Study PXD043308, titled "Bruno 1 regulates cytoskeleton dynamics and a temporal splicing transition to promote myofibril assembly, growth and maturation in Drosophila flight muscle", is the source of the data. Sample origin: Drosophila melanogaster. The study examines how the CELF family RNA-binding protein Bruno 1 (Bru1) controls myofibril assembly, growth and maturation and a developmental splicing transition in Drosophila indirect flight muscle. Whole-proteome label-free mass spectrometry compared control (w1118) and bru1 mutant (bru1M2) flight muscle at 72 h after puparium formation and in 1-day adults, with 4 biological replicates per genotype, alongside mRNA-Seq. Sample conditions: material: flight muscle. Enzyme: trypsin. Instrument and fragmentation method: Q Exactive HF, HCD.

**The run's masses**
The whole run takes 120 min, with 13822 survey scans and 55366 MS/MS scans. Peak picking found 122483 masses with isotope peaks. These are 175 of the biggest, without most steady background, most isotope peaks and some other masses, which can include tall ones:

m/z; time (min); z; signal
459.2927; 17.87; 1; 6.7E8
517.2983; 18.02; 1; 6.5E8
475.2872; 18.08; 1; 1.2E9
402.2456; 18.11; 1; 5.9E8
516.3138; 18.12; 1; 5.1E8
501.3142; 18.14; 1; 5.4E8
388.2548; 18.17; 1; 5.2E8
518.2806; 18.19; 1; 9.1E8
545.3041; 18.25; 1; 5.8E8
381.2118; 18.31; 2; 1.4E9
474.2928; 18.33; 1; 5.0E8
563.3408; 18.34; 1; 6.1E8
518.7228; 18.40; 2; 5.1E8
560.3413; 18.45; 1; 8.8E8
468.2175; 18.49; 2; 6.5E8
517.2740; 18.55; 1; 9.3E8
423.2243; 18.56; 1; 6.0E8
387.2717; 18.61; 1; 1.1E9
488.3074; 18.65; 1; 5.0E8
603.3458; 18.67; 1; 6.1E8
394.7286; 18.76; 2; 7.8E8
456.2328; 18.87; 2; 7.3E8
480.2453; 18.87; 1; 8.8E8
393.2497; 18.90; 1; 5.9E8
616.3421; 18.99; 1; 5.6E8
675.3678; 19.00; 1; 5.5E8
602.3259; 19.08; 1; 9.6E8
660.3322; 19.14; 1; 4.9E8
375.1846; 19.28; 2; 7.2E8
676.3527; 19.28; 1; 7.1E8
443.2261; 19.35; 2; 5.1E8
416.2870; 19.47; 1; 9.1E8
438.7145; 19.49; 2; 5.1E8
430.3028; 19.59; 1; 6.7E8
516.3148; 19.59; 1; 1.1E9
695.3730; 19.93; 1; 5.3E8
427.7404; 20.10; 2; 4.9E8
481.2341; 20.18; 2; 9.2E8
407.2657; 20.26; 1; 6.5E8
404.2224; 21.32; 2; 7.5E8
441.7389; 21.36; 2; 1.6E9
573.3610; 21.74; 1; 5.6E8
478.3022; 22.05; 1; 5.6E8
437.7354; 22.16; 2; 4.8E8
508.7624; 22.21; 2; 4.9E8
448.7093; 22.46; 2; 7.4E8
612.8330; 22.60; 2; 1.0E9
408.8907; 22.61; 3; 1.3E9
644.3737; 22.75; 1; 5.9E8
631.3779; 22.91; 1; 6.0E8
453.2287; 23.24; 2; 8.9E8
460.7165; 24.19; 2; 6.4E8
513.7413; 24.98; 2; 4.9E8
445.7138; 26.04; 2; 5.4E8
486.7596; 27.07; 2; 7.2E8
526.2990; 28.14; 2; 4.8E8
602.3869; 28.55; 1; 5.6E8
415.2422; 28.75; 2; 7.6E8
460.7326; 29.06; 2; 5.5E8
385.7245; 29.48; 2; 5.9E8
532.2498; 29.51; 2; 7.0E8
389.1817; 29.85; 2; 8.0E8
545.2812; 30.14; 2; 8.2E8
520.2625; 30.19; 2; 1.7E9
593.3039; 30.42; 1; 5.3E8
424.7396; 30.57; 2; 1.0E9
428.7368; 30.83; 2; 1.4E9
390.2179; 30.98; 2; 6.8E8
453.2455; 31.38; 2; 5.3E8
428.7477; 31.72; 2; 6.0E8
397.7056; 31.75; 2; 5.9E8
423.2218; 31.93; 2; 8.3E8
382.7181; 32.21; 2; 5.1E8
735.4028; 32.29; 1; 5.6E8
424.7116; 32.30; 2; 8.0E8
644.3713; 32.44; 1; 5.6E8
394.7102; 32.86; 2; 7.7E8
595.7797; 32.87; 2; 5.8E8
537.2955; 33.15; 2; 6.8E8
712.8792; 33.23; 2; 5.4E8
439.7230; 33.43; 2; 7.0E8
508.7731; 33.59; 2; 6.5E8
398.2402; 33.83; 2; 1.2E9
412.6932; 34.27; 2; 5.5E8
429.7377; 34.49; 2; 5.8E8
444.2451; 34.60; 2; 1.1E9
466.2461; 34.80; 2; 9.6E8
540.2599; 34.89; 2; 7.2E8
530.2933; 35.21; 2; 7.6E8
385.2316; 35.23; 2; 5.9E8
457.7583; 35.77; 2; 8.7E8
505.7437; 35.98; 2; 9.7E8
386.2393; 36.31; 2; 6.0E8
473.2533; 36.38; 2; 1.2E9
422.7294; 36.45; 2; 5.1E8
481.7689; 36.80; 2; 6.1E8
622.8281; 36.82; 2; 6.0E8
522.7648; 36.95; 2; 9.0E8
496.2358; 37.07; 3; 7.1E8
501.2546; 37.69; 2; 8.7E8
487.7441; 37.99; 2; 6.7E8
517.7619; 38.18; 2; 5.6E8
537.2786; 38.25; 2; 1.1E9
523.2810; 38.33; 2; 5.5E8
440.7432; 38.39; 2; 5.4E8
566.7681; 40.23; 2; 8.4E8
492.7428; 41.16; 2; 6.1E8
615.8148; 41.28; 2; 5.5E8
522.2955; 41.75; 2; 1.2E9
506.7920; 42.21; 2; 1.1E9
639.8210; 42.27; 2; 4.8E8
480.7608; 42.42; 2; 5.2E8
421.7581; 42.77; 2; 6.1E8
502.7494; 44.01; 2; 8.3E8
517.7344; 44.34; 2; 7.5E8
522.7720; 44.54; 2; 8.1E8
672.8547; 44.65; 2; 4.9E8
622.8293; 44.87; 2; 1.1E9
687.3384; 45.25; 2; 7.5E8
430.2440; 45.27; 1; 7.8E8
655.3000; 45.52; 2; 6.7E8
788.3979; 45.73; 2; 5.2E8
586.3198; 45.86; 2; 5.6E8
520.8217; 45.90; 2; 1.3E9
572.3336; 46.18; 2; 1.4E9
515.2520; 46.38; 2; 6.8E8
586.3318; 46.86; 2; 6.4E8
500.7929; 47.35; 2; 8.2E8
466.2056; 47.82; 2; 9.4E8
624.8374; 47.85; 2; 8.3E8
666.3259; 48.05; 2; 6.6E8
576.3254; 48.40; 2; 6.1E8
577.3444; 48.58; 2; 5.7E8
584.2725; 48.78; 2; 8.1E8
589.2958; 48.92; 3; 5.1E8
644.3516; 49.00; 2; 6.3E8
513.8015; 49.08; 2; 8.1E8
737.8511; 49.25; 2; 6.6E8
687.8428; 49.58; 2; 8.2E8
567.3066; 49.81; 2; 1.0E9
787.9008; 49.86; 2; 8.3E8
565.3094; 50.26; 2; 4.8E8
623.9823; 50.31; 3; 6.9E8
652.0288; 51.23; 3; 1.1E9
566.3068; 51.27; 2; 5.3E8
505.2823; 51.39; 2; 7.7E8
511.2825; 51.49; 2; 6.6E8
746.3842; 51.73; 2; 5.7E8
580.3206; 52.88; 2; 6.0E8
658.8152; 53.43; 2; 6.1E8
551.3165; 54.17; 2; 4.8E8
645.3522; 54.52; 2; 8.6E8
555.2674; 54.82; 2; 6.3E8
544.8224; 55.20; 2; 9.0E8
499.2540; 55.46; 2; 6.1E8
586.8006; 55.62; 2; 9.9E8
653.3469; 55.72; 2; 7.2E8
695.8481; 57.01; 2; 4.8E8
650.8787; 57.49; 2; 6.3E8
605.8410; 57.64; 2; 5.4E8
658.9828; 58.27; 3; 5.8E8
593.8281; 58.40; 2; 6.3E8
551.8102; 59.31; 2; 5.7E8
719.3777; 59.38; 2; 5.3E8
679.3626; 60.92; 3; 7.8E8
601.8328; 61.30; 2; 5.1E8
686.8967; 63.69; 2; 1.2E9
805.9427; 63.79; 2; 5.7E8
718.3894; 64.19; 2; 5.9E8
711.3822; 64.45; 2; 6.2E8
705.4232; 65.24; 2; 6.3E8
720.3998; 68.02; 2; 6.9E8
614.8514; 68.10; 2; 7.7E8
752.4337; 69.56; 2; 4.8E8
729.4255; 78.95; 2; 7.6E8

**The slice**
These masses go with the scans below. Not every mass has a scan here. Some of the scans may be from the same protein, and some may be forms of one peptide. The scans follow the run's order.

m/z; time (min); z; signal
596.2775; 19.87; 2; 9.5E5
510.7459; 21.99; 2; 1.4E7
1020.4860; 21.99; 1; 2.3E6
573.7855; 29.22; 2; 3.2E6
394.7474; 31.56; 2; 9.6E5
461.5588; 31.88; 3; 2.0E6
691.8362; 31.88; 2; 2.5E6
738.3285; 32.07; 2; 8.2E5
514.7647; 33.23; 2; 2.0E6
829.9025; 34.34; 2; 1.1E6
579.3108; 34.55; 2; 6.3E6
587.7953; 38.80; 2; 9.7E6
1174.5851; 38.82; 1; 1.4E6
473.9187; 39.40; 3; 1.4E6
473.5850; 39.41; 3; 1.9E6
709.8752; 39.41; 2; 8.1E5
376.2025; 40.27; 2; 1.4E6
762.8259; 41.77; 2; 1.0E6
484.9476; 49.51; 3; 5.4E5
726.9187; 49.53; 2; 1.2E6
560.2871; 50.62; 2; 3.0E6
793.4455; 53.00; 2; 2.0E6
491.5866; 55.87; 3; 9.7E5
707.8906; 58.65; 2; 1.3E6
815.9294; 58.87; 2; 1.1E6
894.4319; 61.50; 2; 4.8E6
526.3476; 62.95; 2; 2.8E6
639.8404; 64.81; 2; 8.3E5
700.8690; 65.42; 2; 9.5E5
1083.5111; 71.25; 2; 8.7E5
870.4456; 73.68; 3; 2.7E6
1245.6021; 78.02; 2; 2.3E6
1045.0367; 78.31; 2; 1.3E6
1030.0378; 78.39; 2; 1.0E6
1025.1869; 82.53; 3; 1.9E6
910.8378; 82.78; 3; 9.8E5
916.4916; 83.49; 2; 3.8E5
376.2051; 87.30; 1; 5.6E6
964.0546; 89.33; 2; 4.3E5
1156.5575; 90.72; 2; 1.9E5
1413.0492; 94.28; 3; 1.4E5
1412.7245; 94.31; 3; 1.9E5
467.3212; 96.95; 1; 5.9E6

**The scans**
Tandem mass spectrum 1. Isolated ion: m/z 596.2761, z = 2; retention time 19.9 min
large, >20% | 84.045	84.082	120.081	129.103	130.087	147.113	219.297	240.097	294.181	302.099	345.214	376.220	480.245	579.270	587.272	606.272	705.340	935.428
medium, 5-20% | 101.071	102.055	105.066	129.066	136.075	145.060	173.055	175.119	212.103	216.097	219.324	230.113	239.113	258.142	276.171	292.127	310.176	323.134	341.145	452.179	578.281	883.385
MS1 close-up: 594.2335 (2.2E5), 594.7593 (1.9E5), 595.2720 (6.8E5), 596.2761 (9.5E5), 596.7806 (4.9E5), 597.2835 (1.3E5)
Candidate sequences: {"QQTEVDDTQK": "99%"}
Ion assignments:
imm(E-H2O)	84.045
imm(K-NH3)	84.082
a1	101.071
imm(E)	102.055
y1-H2O	129.103
y1-NH3	130.087
y1	147.113
b2-H2O	239.113
b2-NH3	240.097
y2-NH3	258.142
b3-NH3	341.145
y3	376.220
precursor-H2O^2	587.272
y5	606.272
y6	705.340
y8	935.428

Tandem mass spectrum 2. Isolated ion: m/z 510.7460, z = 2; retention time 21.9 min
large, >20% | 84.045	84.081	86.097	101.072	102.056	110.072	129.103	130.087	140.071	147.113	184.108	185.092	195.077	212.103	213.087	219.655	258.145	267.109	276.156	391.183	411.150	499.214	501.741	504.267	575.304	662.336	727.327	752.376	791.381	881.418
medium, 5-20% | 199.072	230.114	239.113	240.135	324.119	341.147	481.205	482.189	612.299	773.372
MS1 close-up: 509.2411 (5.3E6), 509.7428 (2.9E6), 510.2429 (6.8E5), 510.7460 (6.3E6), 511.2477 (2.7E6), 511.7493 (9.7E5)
Candidate sequences: {"QTESAIDEK": "99%"}
Ion assignments:
imm(E-H2O)	84.045
imm(K-NH3)	84.081
imm(L/I)	86.097
a1	101.072
imm(E)	102.056
y1-H2O	129.103
y1-NH3	130.087
y1	147.113
b2-H2O	212.103
b2-NH3	213.087
b2	230.114
y2-H2O	258.145
y2	276.156
b3-H2O	341.147
y3	391.183
b5-H2O	499.214
precursor-H2O^2	501.741
y4	504.267
y5	575.304
b6-H2O	612.299
y6	662.336
b7-H2O	727.327
y7-H2O	773.372
y7	791.381

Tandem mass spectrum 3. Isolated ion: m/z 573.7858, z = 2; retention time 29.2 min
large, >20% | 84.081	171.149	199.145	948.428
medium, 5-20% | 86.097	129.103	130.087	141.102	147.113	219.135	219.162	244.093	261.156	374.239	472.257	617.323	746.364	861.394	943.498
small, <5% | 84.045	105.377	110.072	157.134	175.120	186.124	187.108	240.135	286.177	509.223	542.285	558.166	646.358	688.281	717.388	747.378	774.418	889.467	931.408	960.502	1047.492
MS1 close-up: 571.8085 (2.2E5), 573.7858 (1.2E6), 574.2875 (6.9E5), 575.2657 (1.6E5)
Candidate sequences: {"VVSDENEINK": "99%"}
Ion assignments:
imm(E-H2O)	84.045
imm(K-NH3)	84.081
imm(L/I)	86.097
y1-H2O	129.103
y1-NH3	130.087
y1	147.113
a2	171.149
internal-VS	187.108
b2	199.145
internal-EN	244.093
y2	261.156
b3	286.177
y3	374.239
y5	617.323
y6	746.364
y7	861.394
y8-NH3	931.408
y8	948.428
y9	1047.492

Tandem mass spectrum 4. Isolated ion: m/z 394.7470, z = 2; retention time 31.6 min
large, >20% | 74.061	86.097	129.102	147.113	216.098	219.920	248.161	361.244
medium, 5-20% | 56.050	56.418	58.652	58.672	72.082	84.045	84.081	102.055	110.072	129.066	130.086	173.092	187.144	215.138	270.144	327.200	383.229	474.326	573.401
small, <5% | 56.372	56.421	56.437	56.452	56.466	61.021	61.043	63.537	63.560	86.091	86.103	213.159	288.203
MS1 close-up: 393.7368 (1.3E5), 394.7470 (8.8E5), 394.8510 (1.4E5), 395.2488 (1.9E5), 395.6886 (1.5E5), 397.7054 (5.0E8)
Candidate sequences: {"TNVILTK": "99%"}
Ion assignments:
imm(V)	72.082
a1	74.061
imm(K-NH3)	84.081
imm(L/I)	86.097
y1-H2O	129.102
y1-NH3	130.086
y1	147.113
internal-LT-CO	187.144
internal-VI	213.159
internal-LT	215.138
b2	216.098
y2	248.161
internal-NVI	327.200
y3	361.244
y4	474.326
y5	573.401

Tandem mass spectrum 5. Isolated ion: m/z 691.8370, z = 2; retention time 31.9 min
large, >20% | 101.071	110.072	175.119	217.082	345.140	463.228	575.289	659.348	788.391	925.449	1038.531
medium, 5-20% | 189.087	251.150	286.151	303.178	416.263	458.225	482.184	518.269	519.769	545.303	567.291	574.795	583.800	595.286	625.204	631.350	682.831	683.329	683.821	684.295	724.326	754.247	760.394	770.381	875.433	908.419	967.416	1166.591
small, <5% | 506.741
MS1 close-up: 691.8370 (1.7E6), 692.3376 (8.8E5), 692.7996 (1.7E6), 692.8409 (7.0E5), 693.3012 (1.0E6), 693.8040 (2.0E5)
Candidate sequences: {"SEQLHENELQR": "99%"}
Ion assignments:
imm(Q)	101.071
imm(H)	110.072
y1	175.119
a2	189.087
b2	217.082
internal-LH	251.150
y2-NH3	286.151
y2	303.178
b3	345.140
y3	416.263
b4	458.225
y7^2	463.228
y8^2	519.769
y4	545.303
a5	567.291
y9-H2O^2	574.795
y9-NH3^2	575.289
y9^2	583.800
b5	595.286
y5	659.348
precursor-H2O^2	682.831
precursor-NH3^2	683.329
b6	724.326
y6-H2O	770.381
y6	788.391
y7-NH3	908.419
y7	925.449
b8	967.416
y8	1038.531
y9	1166.591

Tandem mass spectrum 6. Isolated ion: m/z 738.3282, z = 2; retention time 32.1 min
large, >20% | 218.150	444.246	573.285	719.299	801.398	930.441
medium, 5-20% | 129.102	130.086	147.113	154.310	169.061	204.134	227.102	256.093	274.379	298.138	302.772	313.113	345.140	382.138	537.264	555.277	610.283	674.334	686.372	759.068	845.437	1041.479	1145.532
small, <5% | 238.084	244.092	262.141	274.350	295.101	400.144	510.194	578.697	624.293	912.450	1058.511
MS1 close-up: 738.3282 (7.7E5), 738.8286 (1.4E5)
Candidate sequences: {"EGSGSQEDIEPEAK": "99%"}
Ion assignments:
y1-H2O	129.102
y1-NH3	130.086
y1	147.113
b2-H2O	169.061
y2	218.150
internal-EP	227.102
b3-H2O	256.093
internal-PEA	298.138
b4-H2O	313.113
internal-SQE	345.140
b5-H2O	400.144
y4	444.246
y5-H2O	555.277
y5	573.285
y6	686.372
y7	801.398
y8	930.441
y9-NH3	1041.479
y10	1145.532

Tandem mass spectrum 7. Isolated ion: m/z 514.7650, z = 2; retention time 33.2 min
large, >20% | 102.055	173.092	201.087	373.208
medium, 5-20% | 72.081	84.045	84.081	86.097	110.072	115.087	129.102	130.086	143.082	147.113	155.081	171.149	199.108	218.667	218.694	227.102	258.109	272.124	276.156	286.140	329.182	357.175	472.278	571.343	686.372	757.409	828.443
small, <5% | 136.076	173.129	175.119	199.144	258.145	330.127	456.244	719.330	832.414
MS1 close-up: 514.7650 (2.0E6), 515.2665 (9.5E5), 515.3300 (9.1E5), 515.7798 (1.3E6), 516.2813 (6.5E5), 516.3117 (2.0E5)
Candidate sequences: {"AEAADVVPEK": "99%"}
Ion assignments:
imm(V)	72.081
imm(E-H2O)	84.045
imm(K-NH3)	84.081
imm(E)	102.055
internal-AA-CO	115.087
y1-H2O	129.102
y1-NH3	130.086
internal-AA	143.082
y1	147.113
internal-VV-CO	171.149
a2	173.092
internal-PE-CO	199.108
internal-VV	199.144
b2	201.087
internal-PE	227.102
internal-AAD	258.109
y2-H2O	258.145
b3	272.124
y2	276.156
internal-ADV	286.140
internal-AADV	357.175
y3	373.208
y4	472.278
y5	571.343
y6	686.372
y7	757.409
y8	828.443

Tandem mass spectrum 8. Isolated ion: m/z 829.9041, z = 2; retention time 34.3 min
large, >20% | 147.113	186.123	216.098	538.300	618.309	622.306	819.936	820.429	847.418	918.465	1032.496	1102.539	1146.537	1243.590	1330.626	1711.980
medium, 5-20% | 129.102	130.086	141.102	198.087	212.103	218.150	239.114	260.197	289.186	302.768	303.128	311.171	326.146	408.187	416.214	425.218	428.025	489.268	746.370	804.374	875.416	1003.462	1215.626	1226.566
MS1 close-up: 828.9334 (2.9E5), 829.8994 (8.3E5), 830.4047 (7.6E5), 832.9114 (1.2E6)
Candidate sequences: {"LSQSPNNATQNDEIK": "99%"}
Ion assignments:
y1-H2O	129.102
y1-NH3	130.086
y1	147.113
internal-SQ-H2O	198.087
internal-PN	212.103
internal-SQ	216.098
y2	260.197
internal-SQS	303.128
b3-H2O	311.171
internal-PNN	326.146
b4	416.214
y5	618.309
y11^2	622.306
y6	746.370
y7	847.418
y9	1032.496
y10	1146.537
y11-NH3	1226.566
y11	1243.590
y12	1330.626

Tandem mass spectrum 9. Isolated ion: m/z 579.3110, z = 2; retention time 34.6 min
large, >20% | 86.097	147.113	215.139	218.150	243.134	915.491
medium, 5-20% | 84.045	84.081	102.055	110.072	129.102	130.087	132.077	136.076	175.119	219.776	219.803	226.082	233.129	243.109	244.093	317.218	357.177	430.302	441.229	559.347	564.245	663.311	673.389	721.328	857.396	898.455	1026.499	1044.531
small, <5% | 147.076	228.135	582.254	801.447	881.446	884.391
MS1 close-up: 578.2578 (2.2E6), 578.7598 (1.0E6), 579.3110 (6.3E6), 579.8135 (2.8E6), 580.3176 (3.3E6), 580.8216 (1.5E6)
Candidate sequences: {"LENQNELVAK": "99%"}
Ion assignments:
imm(E-H2O)	84.045
imm(K-NH3)	84.081
imm(L/I)	86.097
imm(E)	102.055
y1-H2O	129.102
y1-NH3	130.087
y1	147.113
a2	215.139
y2	218.150
internal-EN-H2O	226.082
internal-NQ	243.109
b2	243.134
internal-EN	244.093
y3	317.218
b3	357.177
y4	430.302
y5	559.347
b5-NH3	582.254
y6	673.389
y7	801.447
y8-NH3	898.455
y8	915.491
y9	1044.531

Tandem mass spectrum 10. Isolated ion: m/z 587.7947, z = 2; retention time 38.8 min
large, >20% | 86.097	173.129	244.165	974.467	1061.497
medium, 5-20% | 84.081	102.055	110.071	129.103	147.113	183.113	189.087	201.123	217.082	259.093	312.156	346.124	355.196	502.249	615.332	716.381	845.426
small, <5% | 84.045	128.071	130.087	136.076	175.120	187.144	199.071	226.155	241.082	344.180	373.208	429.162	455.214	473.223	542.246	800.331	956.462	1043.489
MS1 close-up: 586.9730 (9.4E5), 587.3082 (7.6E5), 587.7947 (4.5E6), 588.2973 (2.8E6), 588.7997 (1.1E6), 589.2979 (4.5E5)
Candidate sequences: {"ISEETIEEPK": "99%"}
Ion assignments:
imm(E-H2O)	84.045
imm(K-NH3)	84.081
imm(L/I)	86.097
imm(E)	102.055
y1-H2O	129.103
y1-NH3	130.087
y1	147.113
a2	173.129
b2-H2O	183.113
internal-SE-CO	189.087
internal-SE-H2O	199.071
b2	201.123
internal-SE	217.082
y2-H2O	226.155
internal-EE-H2O	241.082
y2	244.165
internal-EE	259.093
b3-H2O	312.156
internal-ETI	344.180
internal-SEE	346.124
y3-H2O	355.196
y3	373.208
internal-EETI	473.223
y4	502.249
b5-H2O	542.246
y5	615.332
y6	716.381
y7	845.426
y8-H2O	956.462
y8	974.467
y9-H2O	1043.489
y9	1061.497

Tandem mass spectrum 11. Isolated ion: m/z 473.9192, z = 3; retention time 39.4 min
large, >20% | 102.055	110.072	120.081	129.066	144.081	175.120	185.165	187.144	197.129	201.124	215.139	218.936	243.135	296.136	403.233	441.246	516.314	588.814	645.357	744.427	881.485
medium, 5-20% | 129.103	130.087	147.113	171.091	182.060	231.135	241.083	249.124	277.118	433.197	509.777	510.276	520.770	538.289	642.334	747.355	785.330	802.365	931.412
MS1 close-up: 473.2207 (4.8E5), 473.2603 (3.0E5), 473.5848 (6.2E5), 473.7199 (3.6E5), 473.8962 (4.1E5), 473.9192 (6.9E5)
Candidate sequences: {"EITGHHVELLDR as its M+1 isotope": "99%"}
Ion assignments:
a1	102.055
imm(H)	110.072
y1	175.120
a2	215.139
b2	243.135
internal-TGH	296.136
y3	403.233
internal-TGHH	433.197
y7^2	441.246
y8^2	509.777
y8^2 isotope	510.276
y4	516.314
y9^2	538.289
y10^2	588.814
y5	645.357
y6	744.427
y7	881.485

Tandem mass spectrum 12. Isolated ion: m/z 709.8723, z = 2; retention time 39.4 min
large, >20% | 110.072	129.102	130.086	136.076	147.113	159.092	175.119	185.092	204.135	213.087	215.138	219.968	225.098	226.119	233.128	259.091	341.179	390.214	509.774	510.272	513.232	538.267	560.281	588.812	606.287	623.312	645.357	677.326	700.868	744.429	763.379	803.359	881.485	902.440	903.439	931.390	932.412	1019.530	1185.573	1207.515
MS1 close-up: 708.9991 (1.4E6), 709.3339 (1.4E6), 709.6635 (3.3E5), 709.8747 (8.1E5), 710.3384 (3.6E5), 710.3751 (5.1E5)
Candidate sequences: {"EITGHHVELLDR": "99%"}
Ion assignments:
imm(H)	110.072
y1	175.119
a2	215.138
y8^2	509.774
a5	510.272
b5	538.267
y10^2	588.812
y5	645.357
precursor-H2O^2	700.868
y6	744.429
y7	881.485
b8	903.439
Probably mixed in: DPYSHPDKPGQPQATDWGK, charge 3, m/z 708.67; its peaks: y1 147.113, y2 204.135, b2 213.087, y3 390.214, y5 606.287, y6 677.326, y8 902.440

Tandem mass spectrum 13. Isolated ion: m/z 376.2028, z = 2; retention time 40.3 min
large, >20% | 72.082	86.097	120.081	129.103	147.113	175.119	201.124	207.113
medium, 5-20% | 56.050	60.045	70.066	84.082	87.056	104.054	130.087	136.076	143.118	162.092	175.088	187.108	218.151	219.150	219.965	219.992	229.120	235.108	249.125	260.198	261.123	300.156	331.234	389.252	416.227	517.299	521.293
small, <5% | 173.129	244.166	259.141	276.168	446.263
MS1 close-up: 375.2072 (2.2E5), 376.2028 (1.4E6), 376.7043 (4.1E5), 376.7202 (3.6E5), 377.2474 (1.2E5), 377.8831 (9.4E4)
Candidate sequences: {"SFADLAK": "98%"}
Ion assignments:
a1	60.045
imm(K-NH3)	84.082
imm(L/I)	86.097
imm(F)	120.081
y1-H2O	129.103
y1-NH3	130.087
y1	147.113
y2-NH3	201.124
a2	207.113
y2	218.151
internal-DL	229.120
b2	235.108
internal-ADL	300.156
y3	331.234
y4	446.263
y5	517.299

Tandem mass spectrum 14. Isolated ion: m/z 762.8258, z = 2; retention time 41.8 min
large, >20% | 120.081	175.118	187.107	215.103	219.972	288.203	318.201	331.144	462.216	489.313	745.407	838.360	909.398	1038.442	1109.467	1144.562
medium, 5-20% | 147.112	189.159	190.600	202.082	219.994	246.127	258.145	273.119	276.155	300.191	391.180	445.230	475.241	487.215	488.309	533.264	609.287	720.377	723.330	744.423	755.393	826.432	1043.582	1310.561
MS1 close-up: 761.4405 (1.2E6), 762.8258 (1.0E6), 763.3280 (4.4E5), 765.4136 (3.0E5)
Candidate sequences: {"DVSNAEADNFADEK": "99%"}
Ion assignments:
imm(F)	120.081
y1	147.112
a2	187.107
internal-SN	202.082
b2	215.103
y2-H2O	258.145
internal-SNA	273.119
y2	276.155
y3	391.180
y4	462.216
b5	487.215
y5	609.287
y6	723.330
y7	838.360
y8	909.398
y9	1038.442
y10	1109.467
y12	1310.561

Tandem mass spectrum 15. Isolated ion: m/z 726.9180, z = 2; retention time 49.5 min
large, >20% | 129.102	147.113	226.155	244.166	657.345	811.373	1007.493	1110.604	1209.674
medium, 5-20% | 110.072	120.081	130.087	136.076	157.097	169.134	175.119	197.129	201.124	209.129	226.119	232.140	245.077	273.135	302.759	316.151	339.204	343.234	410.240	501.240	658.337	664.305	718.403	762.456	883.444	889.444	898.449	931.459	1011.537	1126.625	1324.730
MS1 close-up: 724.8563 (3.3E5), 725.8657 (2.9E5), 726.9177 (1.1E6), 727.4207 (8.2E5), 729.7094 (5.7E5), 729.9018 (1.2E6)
Candidate sequences: {"KPTVLDEDLVVPK": "99%"}
Ion assignments:
y1-H2O	129.102
y1-NH3	130.087
y1	147.113
internal-VP-CO	169.134
internal-VP	197.129
internal-TV	201.124
b2-NH3	209.129
b2	226.155
y2	244.166
internal-DE	245.077
y3	343.234
precursor-NH3^2	718.403
b8	898.449
b9	1011.537
b10	1110.604
y10	1126.625
b11	1209.674
y12	1324.730

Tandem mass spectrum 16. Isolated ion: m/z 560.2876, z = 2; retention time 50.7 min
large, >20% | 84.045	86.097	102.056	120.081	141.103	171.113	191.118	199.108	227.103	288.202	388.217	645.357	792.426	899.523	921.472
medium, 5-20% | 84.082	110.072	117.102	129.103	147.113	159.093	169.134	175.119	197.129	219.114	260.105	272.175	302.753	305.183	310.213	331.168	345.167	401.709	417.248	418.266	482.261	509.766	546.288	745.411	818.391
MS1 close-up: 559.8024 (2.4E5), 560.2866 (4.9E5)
Candidate sequences: {"TPEFVEELR": "99%"}
Ion assignments:
imm(E-H2O)	84.045
imm(L/I)	86.097
imm(E)	102.056
imm(F)	120.081
a2	171.113
y1	175.119
b2	199.108
internal-PE	227.103
y2	288.202
y3	417.248
y8^2	509.766
y4	546.288
y5	645.357
y6	792.426
y7	921.472

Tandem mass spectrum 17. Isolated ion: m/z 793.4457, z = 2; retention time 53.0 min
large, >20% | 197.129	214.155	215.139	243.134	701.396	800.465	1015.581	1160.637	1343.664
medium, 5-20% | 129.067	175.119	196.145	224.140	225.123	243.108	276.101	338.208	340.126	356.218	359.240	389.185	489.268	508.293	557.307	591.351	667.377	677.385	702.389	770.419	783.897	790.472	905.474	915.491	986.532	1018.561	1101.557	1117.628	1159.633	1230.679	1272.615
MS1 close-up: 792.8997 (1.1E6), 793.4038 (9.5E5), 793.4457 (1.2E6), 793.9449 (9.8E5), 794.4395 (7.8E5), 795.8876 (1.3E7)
Candidate sequences: {"EILSQPQLSQITTK": "90%"}
Ion assignments:
a2	215.139
b2-H2O	225.123
b2	243.134
b3-H2O	338.208
b3	356.218
y9^2	508.293
internal-PQLSQI	667.377
y6	677.385
y7	790.472
y9	1015.581
y11	1230.679

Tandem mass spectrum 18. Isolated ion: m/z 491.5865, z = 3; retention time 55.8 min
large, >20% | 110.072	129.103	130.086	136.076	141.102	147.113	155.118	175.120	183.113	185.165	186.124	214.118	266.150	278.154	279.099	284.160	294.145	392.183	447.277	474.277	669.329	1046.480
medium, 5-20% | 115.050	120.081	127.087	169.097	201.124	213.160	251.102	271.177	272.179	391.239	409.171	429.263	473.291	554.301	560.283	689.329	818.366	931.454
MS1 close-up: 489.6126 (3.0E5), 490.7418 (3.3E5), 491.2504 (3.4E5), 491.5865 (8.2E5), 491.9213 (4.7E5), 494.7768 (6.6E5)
Candidate sequences: {"NVVIDIEEHEFK as its M+1 isotope": "99%"}
Ion assignments:
imm(H)	110.072
imm(F)	120.081
y1-H2O	129.103
y1-NH3	130.086
y1	147.113
a2	186.124
b2	214.118
y4	560.283
y5	689.329
y6	818.366
y7	931.454
y8	1046.480

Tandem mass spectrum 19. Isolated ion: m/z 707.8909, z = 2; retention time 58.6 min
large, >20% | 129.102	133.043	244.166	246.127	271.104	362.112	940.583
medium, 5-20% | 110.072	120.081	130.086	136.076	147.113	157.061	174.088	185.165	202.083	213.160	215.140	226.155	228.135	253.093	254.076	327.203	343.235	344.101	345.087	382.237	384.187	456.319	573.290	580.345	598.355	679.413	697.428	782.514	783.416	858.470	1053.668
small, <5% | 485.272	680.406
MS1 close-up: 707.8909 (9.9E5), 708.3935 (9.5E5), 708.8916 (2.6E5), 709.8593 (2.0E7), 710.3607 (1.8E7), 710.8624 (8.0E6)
Candidate sequences: {"NSC(+57.02)LGTLNVLVPK": "99%"}
Ion assignments:
y1-H2O	129.102
y1-NH3	130.086
imm(C(cam))	133.043
y1	147.113
a2	174.088
internal-VL-CO	185.165
b2	202.083
internal-VL	213.160
internal-TL	215.140
y2-H2O	226.155
internal-LN	228.135
y2	244.166
internal-LNV	327.203
y3	343.235
b3-H2O	344.101
b3-NH3	345.087
b3	362.112
y4	456.319
y7	782.514
y9	940.583
y10	1053.668

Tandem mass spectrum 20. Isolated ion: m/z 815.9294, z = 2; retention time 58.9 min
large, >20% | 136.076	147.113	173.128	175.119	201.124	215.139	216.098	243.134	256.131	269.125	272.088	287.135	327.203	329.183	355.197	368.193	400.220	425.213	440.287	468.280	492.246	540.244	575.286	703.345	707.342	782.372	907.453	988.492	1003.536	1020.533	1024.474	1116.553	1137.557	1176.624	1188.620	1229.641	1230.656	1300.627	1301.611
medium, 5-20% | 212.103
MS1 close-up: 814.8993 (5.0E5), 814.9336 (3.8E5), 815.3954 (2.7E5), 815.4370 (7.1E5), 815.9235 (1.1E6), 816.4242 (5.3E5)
Candidate sequences: {"SQALLQEAQELEAAK as its M+2 isotope": "90%"}
Ion assignments:
y1	147.113
y2-NH3	201.124
b2	216.098
b3-H2O	269.125
b3	287.135
b4	400.220
y9	988.492
y10	1116.553
y11	1229.641
y11 isotope	1230.656

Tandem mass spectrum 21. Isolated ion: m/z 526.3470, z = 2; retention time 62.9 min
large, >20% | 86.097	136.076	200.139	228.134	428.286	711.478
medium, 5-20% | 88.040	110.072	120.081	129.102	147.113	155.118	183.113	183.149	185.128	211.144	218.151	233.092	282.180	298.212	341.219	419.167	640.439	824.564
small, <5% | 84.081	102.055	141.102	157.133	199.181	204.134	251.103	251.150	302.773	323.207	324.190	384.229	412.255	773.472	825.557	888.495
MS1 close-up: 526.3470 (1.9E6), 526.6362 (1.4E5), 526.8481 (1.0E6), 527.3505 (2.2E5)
Candidate sequences: {"NLIALVPLAK": "99%"}
Ion assignments:
imm(K-NH3)	84.081
imm(L/I)	86.097
y1-H2O	129.102
y1	147.113
internal-IA-CO	157.133
internal-PL-CO	183.149
internal-IA	185.128
a2	200.139
internal-PL	211.144
y2	218.151
b2	228.134
internal-PLA	282.180
internal-LIA	298.212
b3-H2O	323.207
b3-NH3	324.190
b3	341.219
b4	412.255
y4	428.286
y6	640.439
y7	711.478
y8	824.564

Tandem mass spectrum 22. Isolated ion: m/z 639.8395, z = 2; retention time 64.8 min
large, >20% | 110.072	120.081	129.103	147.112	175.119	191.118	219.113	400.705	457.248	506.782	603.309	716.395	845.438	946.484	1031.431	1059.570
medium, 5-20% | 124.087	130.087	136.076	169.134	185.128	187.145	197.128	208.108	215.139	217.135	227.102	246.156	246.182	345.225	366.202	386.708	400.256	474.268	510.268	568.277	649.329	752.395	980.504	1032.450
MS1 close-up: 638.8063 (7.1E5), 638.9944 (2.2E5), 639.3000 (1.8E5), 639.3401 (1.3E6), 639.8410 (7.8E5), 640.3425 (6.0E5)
Candidate sequences: {"AFLTEIEEGLR as its M+1 isotope": "99%"}
Ion assignments:
imm(F)	120.081
y1	175.119
internal-LT-CO	187.145
a2	191.118
internal-LT-H2O	197.128
internal-LT	215.139
b2	219.113
y3	345.225
y4	474.268
y5	603.309
y6	716.395
y7	845.438
y8	946.484
y9	1059.570

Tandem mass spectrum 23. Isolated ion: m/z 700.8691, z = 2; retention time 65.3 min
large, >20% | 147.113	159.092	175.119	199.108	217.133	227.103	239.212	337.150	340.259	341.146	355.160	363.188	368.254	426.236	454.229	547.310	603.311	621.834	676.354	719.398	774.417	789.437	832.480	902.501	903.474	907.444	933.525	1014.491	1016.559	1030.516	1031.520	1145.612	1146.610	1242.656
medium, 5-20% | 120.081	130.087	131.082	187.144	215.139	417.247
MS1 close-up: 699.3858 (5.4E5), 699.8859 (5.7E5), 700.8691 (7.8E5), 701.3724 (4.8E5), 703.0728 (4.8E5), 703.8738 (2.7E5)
Candidate sequences: {"ASPENILEALSEK": "99%"}
Ion assignments:
y1-NH3	130.087
a2	131.082
y1	147.113
internal-PEN	341.146
y3	363.188
internal-PENI	454.229
y5	547.310
y11^2	621.834
y6	676.354
y7	789.437
y9	1016.559
y10	1145.612
y10 isotope	1146.610
y11	1242.656

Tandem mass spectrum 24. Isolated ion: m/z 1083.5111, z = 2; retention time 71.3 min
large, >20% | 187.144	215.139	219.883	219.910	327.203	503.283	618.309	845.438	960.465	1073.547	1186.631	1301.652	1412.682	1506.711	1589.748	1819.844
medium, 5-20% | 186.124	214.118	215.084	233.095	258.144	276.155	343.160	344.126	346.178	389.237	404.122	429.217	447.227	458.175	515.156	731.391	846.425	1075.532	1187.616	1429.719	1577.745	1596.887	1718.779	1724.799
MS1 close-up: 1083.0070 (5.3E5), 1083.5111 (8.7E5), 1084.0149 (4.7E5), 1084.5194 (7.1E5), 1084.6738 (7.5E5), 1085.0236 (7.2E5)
Candidate sequences: {"TIMTEC(+57.02)QDILDNIDNIEK as its M+1 isotope": "99%"}
Ion assignments:
a2	187.144
internal-MT-H2O	215.084
b2	215.139
internal-MT	233.095
y2-H2O	258.144
y2	276.155
internal-LDN	343.160
b3	346.178
y3	389.237
internal-C(+57.02)QD	404.122
b4-H2O	429.217
b4	447.227
y4	503.283
y5	618.309
y6	731.391
y7	845.438
y8	960.465
y9	1073.547
y10	1186.631
y11	1301.652
y12-NH3	1412.682
y12	1429.719
y13	1589.748
y14	1718.779
y15	1819.844

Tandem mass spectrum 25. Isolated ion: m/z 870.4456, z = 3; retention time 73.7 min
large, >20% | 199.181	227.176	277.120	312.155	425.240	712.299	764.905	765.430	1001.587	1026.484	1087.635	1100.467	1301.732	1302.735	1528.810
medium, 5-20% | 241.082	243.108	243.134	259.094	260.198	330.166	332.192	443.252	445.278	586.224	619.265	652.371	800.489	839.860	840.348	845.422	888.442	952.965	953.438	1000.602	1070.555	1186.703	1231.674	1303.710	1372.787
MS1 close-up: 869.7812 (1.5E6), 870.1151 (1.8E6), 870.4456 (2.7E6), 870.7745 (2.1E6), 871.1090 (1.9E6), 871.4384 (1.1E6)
Candidate sequences: {"LIESLFESC(+57.02)PEATEHVIQTYIK as its M+2 isotope": "90%"}
Ion assignments:
a2	199.181
b2	227.176
internal-IE	243.134
y2	260.198
internal-FE	277.120
internal-IES-H2O	312.155
internal-IES	330.166
b4-H2O	425.240
b4	443.252
y5	652.371
y13^2	764.905
y15^2	888.442
y16^2	952.965
y8	1001.587
y17^2	1026.484
y10	1231.674
y13	1528.810

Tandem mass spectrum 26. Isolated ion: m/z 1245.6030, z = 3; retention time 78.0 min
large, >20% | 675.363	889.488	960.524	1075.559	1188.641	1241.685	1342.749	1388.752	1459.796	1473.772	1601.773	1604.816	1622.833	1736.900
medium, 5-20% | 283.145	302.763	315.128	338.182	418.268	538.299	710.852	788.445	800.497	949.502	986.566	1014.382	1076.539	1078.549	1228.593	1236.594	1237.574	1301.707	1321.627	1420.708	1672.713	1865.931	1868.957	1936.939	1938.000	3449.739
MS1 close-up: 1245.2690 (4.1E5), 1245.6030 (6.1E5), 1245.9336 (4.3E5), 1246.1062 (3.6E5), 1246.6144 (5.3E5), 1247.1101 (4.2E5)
Candidate sequences: {"VIDNHLSAVENEVMEQSTMMMTPSAADQSIAIIR as its M+3 isotope": "90%"}
Ion assignments:
internal-ADQ	315.128
b6-NH3^2	338.182
b13^2	710.852
y7	800.497
b9	949.502
y9	986.566
b10	1078.549
y12	1241.685
b12	1321.627
y13	1342.749
b13	1420.708
y14	1473.772
y15	1604.816

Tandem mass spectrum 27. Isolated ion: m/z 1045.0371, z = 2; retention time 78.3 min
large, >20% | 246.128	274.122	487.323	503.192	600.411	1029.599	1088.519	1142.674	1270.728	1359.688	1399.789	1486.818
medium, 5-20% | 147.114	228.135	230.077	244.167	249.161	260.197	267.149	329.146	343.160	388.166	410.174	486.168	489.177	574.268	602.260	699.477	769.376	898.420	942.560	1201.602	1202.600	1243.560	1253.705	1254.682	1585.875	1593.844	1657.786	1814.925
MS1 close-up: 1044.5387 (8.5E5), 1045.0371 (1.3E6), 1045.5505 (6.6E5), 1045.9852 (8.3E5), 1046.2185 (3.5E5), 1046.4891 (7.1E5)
Candidate sequences: {"C(+57.02)INDVSEQISNEVLGGLLK as its M+1 isotope": "99%"}
Ion assignments:
y1	147.114
internal-IN	228.135
internal-ND	230.077
a2	246.128
y2	260.197
b2	274.122
internal-NDV	329.146
internal-IND	343.160
b3	388.166
b4-NH3	486.168
y5	487.323
b4	503.192
a5	574.268
y6	600.411
b5	602.260
y7	699.477
y9	942.560
y10	1029.599
y11	1142.674
y12-NH3	1253.705
y12	1270.728
y13	1399.789
y14	1486.818
y15	1585.875
y17	1814.925

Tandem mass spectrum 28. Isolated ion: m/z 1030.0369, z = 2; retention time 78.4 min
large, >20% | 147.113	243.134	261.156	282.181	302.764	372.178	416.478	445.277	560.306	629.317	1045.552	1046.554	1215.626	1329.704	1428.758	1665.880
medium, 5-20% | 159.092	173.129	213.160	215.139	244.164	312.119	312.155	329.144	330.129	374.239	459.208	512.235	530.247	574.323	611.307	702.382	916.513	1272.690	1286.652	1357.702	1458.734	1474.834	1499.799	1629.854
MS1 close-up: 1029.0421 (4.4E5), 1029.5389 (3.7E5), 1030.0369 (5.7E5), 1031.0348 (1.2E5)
Candidate sequences: {"VSLEEAVGNIETLQEALNK as its M+2 isotope": "90%"}
Ion assignments:
y1	147.113
internal-TL	215.139
internal-LE	243.134
y2	261.156
b3-H2O	282.181
internal-EEA-H2O	312.119
internal-QEA	329.144
internal-EEA	330.129
internal-LEE	372.178
y3	374.239
y4	445.277
internal-SLEE	459.208
y5	574.323
b6-H2O	611.307
b6	629.317
y6	702.382
y8	916.513
y9	1045.552
y9 isotope	1046.554
y11	1272.690
y12	1329.704
y13	1428.758
y14	1499.799

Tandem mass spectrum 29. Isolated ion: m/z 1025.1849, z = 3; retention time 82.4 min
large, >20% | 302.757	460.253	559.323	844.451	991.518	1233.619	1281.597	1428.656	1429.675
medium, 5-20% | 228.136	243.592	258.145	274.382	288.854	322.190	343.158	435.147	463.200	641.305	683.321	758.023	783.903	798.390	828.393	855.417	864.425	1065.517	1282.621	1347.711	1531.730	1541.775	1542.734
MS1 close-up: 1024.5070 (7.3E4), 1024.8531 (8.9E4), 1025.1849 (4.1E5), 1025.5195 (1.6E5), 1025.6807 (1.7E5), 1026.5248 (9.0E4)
Candidate sequences: {"ALHSPESLTESEFINALNQFGDIVGQQK as its M+1 isotope": "90%"}
Ion assignments:
internal-IN	228.136
y2-NH3	258.145
b3	322.190
y4	460.253
y5	559.323
b12^2	641.305
b15^2	828.393
y8	844.451
b16-NH3^2	855.417
y9	991.518
b10	1065.517
y11	1233.619
b12	1281.597
b13	1428.656
b14	1541.775

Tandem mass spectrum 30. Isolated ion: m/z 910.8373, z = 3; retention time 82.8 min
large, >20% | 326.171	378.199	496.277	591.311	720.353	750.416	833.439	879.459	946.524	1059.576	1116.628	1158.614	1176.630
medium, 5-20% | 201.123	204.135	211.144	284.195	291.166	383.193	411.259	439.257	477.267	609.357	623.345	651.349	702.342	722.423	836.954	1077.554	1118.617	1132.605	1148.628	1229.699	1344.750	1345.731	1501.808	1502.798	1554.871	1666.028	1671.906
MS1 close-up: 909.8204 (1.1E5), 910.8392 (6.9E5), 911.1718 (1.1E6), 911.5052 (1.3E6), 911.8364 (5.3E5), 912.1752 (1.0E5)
Candidate sequences: {"ALSEIHVEPTVPIDIGIIIENVSSGK": "99%"}
Ion assignments:
internal-LS	201.123
y2	204.135
internal-PI	211.144
internal-IGI	284.195
y3	291.166
internal-VEP	326.171
y4	378.199
b4-H2O	383.193
internal-TVPI	411.259
internal-PIDI	439.257
y5	477.267
b5-H2O	496.277
y6	591.311
internal-PTVPID	623.345
b6	651.349
y7-H2O	702.342
y7	720.353
a7	722.423
b7	750.416
y8	833.439
b8	879.459
y9	946.524
b10	1077.554
y11	1116.628
b21-H2O^2	1118.617
a11	1148.628
b11-H2O	1158.614
b11	1176.630
y12	1229.699
y13	1344.750
b14	1501.808
y15	1554.871
b16	1671.906

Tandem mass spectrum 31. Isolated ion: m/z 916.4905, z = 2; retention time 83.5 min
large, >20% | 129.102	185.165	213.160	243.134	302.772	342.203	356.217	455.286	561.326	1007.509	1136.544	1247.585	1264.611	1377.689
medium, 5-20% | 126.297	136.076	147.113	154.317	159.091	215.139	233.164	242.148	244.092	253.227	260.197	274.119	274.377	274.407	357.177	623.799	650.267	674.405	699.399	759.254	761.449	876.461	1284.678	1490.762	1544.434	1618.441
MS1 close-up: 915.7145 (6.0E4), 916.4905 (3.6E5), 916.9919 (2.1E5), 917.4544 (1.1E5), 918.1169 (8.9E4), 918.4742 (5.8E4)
Candidate sequences: {"VIELLQEMDSITAELK": "99%"}
Ion assignments:
y1-H2O	129.102
y1	147.113
a2	185.165
b2	213.160
internal-IT	215.139
internal-LQ	242.148
internal-IE	243.134
y2	260.197
b3	342.203
internal-IEL	356.217
b4	455.286
y5	561.326
y11-H2O^2	623.799
y6	674.405
y7	761.449
y8	876.461
y9	1007.509
y10	1136.544
y11-NH3	1247.585
y11	1264.611
y12	1377.689
y13	1490.762

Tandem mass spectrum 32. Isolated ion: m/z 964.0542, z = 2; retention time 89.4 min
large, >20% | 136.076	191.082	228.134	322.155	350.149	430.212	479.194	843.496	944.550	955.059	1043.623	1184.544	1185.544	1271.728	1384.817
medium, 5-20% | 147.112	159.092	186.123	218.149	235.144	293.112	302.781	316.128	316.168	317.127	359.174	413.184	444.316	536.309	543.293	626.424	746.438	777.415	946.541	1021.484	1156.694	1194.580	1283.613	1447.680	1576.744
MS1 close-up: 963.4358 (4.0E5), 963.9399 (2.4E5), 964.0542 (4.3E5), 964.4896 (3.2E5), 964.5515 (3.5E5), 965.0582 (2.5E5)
Candidate sequences: {"INMAILDIVTPPLFELK": "99%"}
Ion assignments:
y1	147.112
b2	228.134
internal-MAI	316.168
internal-NMA	317.127
b3	359.174
b4-NH3	413.184
b4	430.212
y4	536.309
b5	543.293
y6	746.438
y7	843.496
y8	944.550
precursor-H2O^2	955.059
y9	1043.623
y10	1156.694
y11	1271.728
y12	1384.817
Probably mixed in: YWEYVYEDSMDLIAK, charge 2, m/z 962.94; its peaks: y2 218.149, b2 350.149, y4 444.316, b3 479.194, y7 777.415, y9 1021.484, y10 1184.544, y11 1283.613

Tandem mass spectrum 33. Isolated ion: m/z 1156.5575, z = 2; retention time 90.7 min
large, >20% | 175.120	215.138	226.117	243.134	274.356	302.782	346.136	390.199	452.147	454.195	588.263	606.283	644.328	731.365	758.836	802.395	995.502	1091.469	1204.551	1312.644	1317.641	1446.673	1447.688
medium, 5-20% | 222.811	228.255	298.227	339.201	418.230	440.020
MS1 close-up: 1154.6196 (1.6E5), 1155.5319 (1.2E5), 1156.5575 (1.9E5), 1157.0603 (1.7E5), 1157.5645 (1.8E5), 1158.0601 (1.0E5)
Candidate sequences: {"ELFESFIELLC(+57.02)EASPEAAEK": "99%"}
Ion assignments:
a2	215.138
b2	243.134
b3	390.199
y4	418.230
b5-H2O	588.263
b5	606.283
y6	644.328
y7	731.365
y8	802.395
y10	1091.469
y11	1204.551
y12	1317.641
y13	1446.673
y13 isotope	1447.688

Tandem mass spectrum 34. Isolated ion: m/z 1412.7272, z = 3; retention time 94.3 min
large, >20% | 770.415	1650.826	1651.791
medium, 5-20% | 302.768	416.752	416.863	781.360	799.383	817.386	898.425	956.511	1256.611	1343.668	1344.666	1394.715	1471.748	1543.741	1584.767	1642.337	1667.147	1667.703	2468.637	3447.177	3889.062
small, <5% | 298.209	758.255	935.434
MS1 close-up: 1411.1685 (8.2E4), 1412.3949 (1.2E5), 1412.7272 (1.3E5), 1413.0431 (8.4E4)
Candidate sequences: {"TVSTVESMVPPLQEIQNGLAQLGQELQSGQDSVPQEQLR as its M+2 isotope": "60%"}
Ion assignments:
y6	770.415
b8-H2O	817.386
y8	956.511
y11	1256.611
y12	1343.668
y12 isotope	1344.666
y14	1584.767
y30-NH3^2	1642.337
y30^2	1650.826

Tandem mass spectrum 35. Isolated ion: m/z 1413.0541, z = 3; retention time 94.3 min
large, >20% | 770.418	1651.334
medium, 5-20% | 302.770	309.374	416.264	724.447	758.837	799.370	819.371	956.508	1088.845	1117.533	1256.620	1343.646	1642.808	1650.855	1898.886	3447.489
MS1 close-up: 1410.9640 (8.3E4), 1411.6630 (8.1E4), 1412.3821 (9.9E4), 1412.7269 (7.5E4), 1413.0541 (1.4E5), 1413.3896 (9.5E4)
Candidate sequences: {"TVSTVESMVPPLQEIQN(+0.98)GLAQLGQELQSGQDSVPQEQLR as its M+2 isotope": "45%", "TVSTVESMVPPLQEIQNGLAQLGQELQSGQDSVPQEQLR as its M+3 isotope": "10%"}
Ion assignments for the first candidate:
y3	416.264
y6	770.418
y8	956.508
y11	1256.620
y12	1343.646
y30-NH3^2	1642.808
y30^2	1651.334
y17	1898.886

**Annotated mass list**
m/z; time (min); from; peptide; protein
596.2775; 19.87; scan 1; QQTEVDDTQK; Strn-Mlck
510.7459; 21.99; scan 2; QTESAIDEK; Strn-Mlck
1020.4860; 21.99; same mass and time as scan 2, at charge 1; QTESAIDEK; Strn-Mlck
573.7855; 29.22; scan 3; VVSDENEINK; Strn-Mlck
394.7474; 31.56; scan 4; TNVILTK; Strn-Mlck
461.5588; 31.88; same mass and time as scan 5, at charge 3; SEQLHENELQR; Strn-Mlck
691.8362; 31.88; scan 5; SEQLHENELQR; Strn-Mlck
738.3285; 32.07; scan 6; EGSGSQEDIEPEAK; Strn-Mlck
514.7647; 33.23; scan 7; AEAADVVPEK; Strn-Mlck
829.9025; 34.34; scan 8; LSQSPNNATQNDEIK; Strn-Mlck
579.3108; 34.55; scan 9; LENQNELVAK; Strn-Mlck
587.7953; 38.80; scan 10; ISEETIEEPK; Strn-Mlck
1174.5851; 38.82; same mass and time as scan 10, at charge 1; ISEETIEEPK; Strn-Mlck
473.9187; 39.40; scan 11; EITGHHVELLDR as its M+1 isotope; Strn-Mlck
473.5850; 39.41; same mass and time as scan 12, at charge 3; EITGHHVELLDR; Strn-Mlck
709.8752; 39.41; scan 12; EITGHHVELLDR; Strn-Mlck
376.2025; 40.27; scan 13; SFADLAK; Strn-Mlck
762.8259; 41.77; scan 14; DVSNAEADNFADEK; Strn-Mlck
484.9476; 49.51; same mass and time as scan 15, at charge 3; KPTVLDEDLVVPK; Strn-Mlck
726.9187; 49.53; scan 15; KPTVLDEDLVVPK; Strn-Mlck
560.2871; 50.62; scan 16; TPEFVEELR; Strn-Mlck
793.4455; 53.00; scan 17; EILSQPQLSQITTK; Strn-Mlck
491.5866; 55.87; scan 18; NVVIDIEEHEFK as its M+1 isotope; Strn-Mlck
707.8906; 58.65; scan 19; NSC(+57.02)LGTLNVLVPK; Strn-Mlck
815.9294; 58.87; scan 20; SQALLQEAQELEAAK as its M+2 isotope; Strn-Mlck
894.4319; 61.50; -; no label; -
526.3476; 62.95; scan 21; NLIALVPLAK; Strn-Mlck
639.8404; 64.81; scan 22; AFLTEIEEGLR as its M+1 isotope; Strn-Mlck
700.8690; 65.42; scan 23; ASPENILEALSEK; Strn-Mlck
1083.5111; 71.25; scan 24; TIMTEC(+57.02)QDILDNIDNIEK as its M+1 isotope; Strn-Mlck
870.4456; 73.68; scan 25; LIESLFESC(+57.02)PEATEHVIQTYIK as its M+2 isotope; Strn-Mlck
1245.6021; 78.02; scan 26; VIDNHLSAVENEVMEQSTMMMTPSAADQSIAIIR as its M+3 isotope; Strn-Mlck
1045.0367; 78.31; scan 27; C(+57.02)INDVSEQISNEVLGGLLK as its M+1 isotope; Strn-Mlck
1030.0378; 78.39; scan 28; VSLEEAVGNIETLQEALNK as its M+2 isotope; Strn-Mlck
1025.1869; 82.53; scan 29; ALHSPESLTESEFINALNQFGDIVGQQK as its M+1 isotope; Strn-Mlck
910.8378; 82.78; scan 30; ALSEIHVEPTVPIDIGIIIENVSSGK; Strn-Mlck
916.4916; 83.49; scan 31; VIELLQEMDSITAELK; Strn-Mlck
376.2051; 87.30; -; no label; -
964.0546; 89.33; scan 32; INMAILDIVTPPLFELK; Strn-Mlck
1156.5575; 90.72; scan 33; ELFESFIELLC(+57.02)EASPEAAEK; Strn-Mlck
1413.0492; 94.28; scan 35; TVSTVESMVPPLQEIQN(+0.98)GLAQLGQELQSGQDSVPQEQLR as its M+2 isotope (only a guess); Strn-Mlck, if the peptide is right
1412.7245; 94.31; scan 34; TVSTVESMVPPLQEIQNGLAQLGQELQSGQDSVPQEQLR as its M+2 isotope (uncertain); Strn-Mlck, if the peptide is right
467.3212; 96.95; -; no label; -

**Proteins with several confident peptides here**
- Scans 1, 2, 3, 4, 5, 6, 7, 8, 9, 10, 11, 12, 13, 14, 15, 16, 17, 18, 19, 20, 21, 22, 23, 24, 25, 26, 27, 28, 29, 30, 31, 32 and 33: 32 peptides of Stretchin-Mlck, isoform U (Strn-Mlck, A0A0B4KG35). These scans cover residues 218-230, 234-242, 727-737, 1009-1028, 1032-1065, 1180-1194, 1300-1316, 1435-1446, 1514-1525, 1557-1575, 1634-1668, 2090-2108, 2129-2181, 2211-2224, 2274-2287, 2328-2337, 2357-2366, 2375-2420, 2453-2474, 2751-2760, 3326-3345, 3356-3362, 3493-3506, 3545-3553, 5184-5193 and 5250-5262 of its 8255 residues. Scans 34 and 35 may belong here too.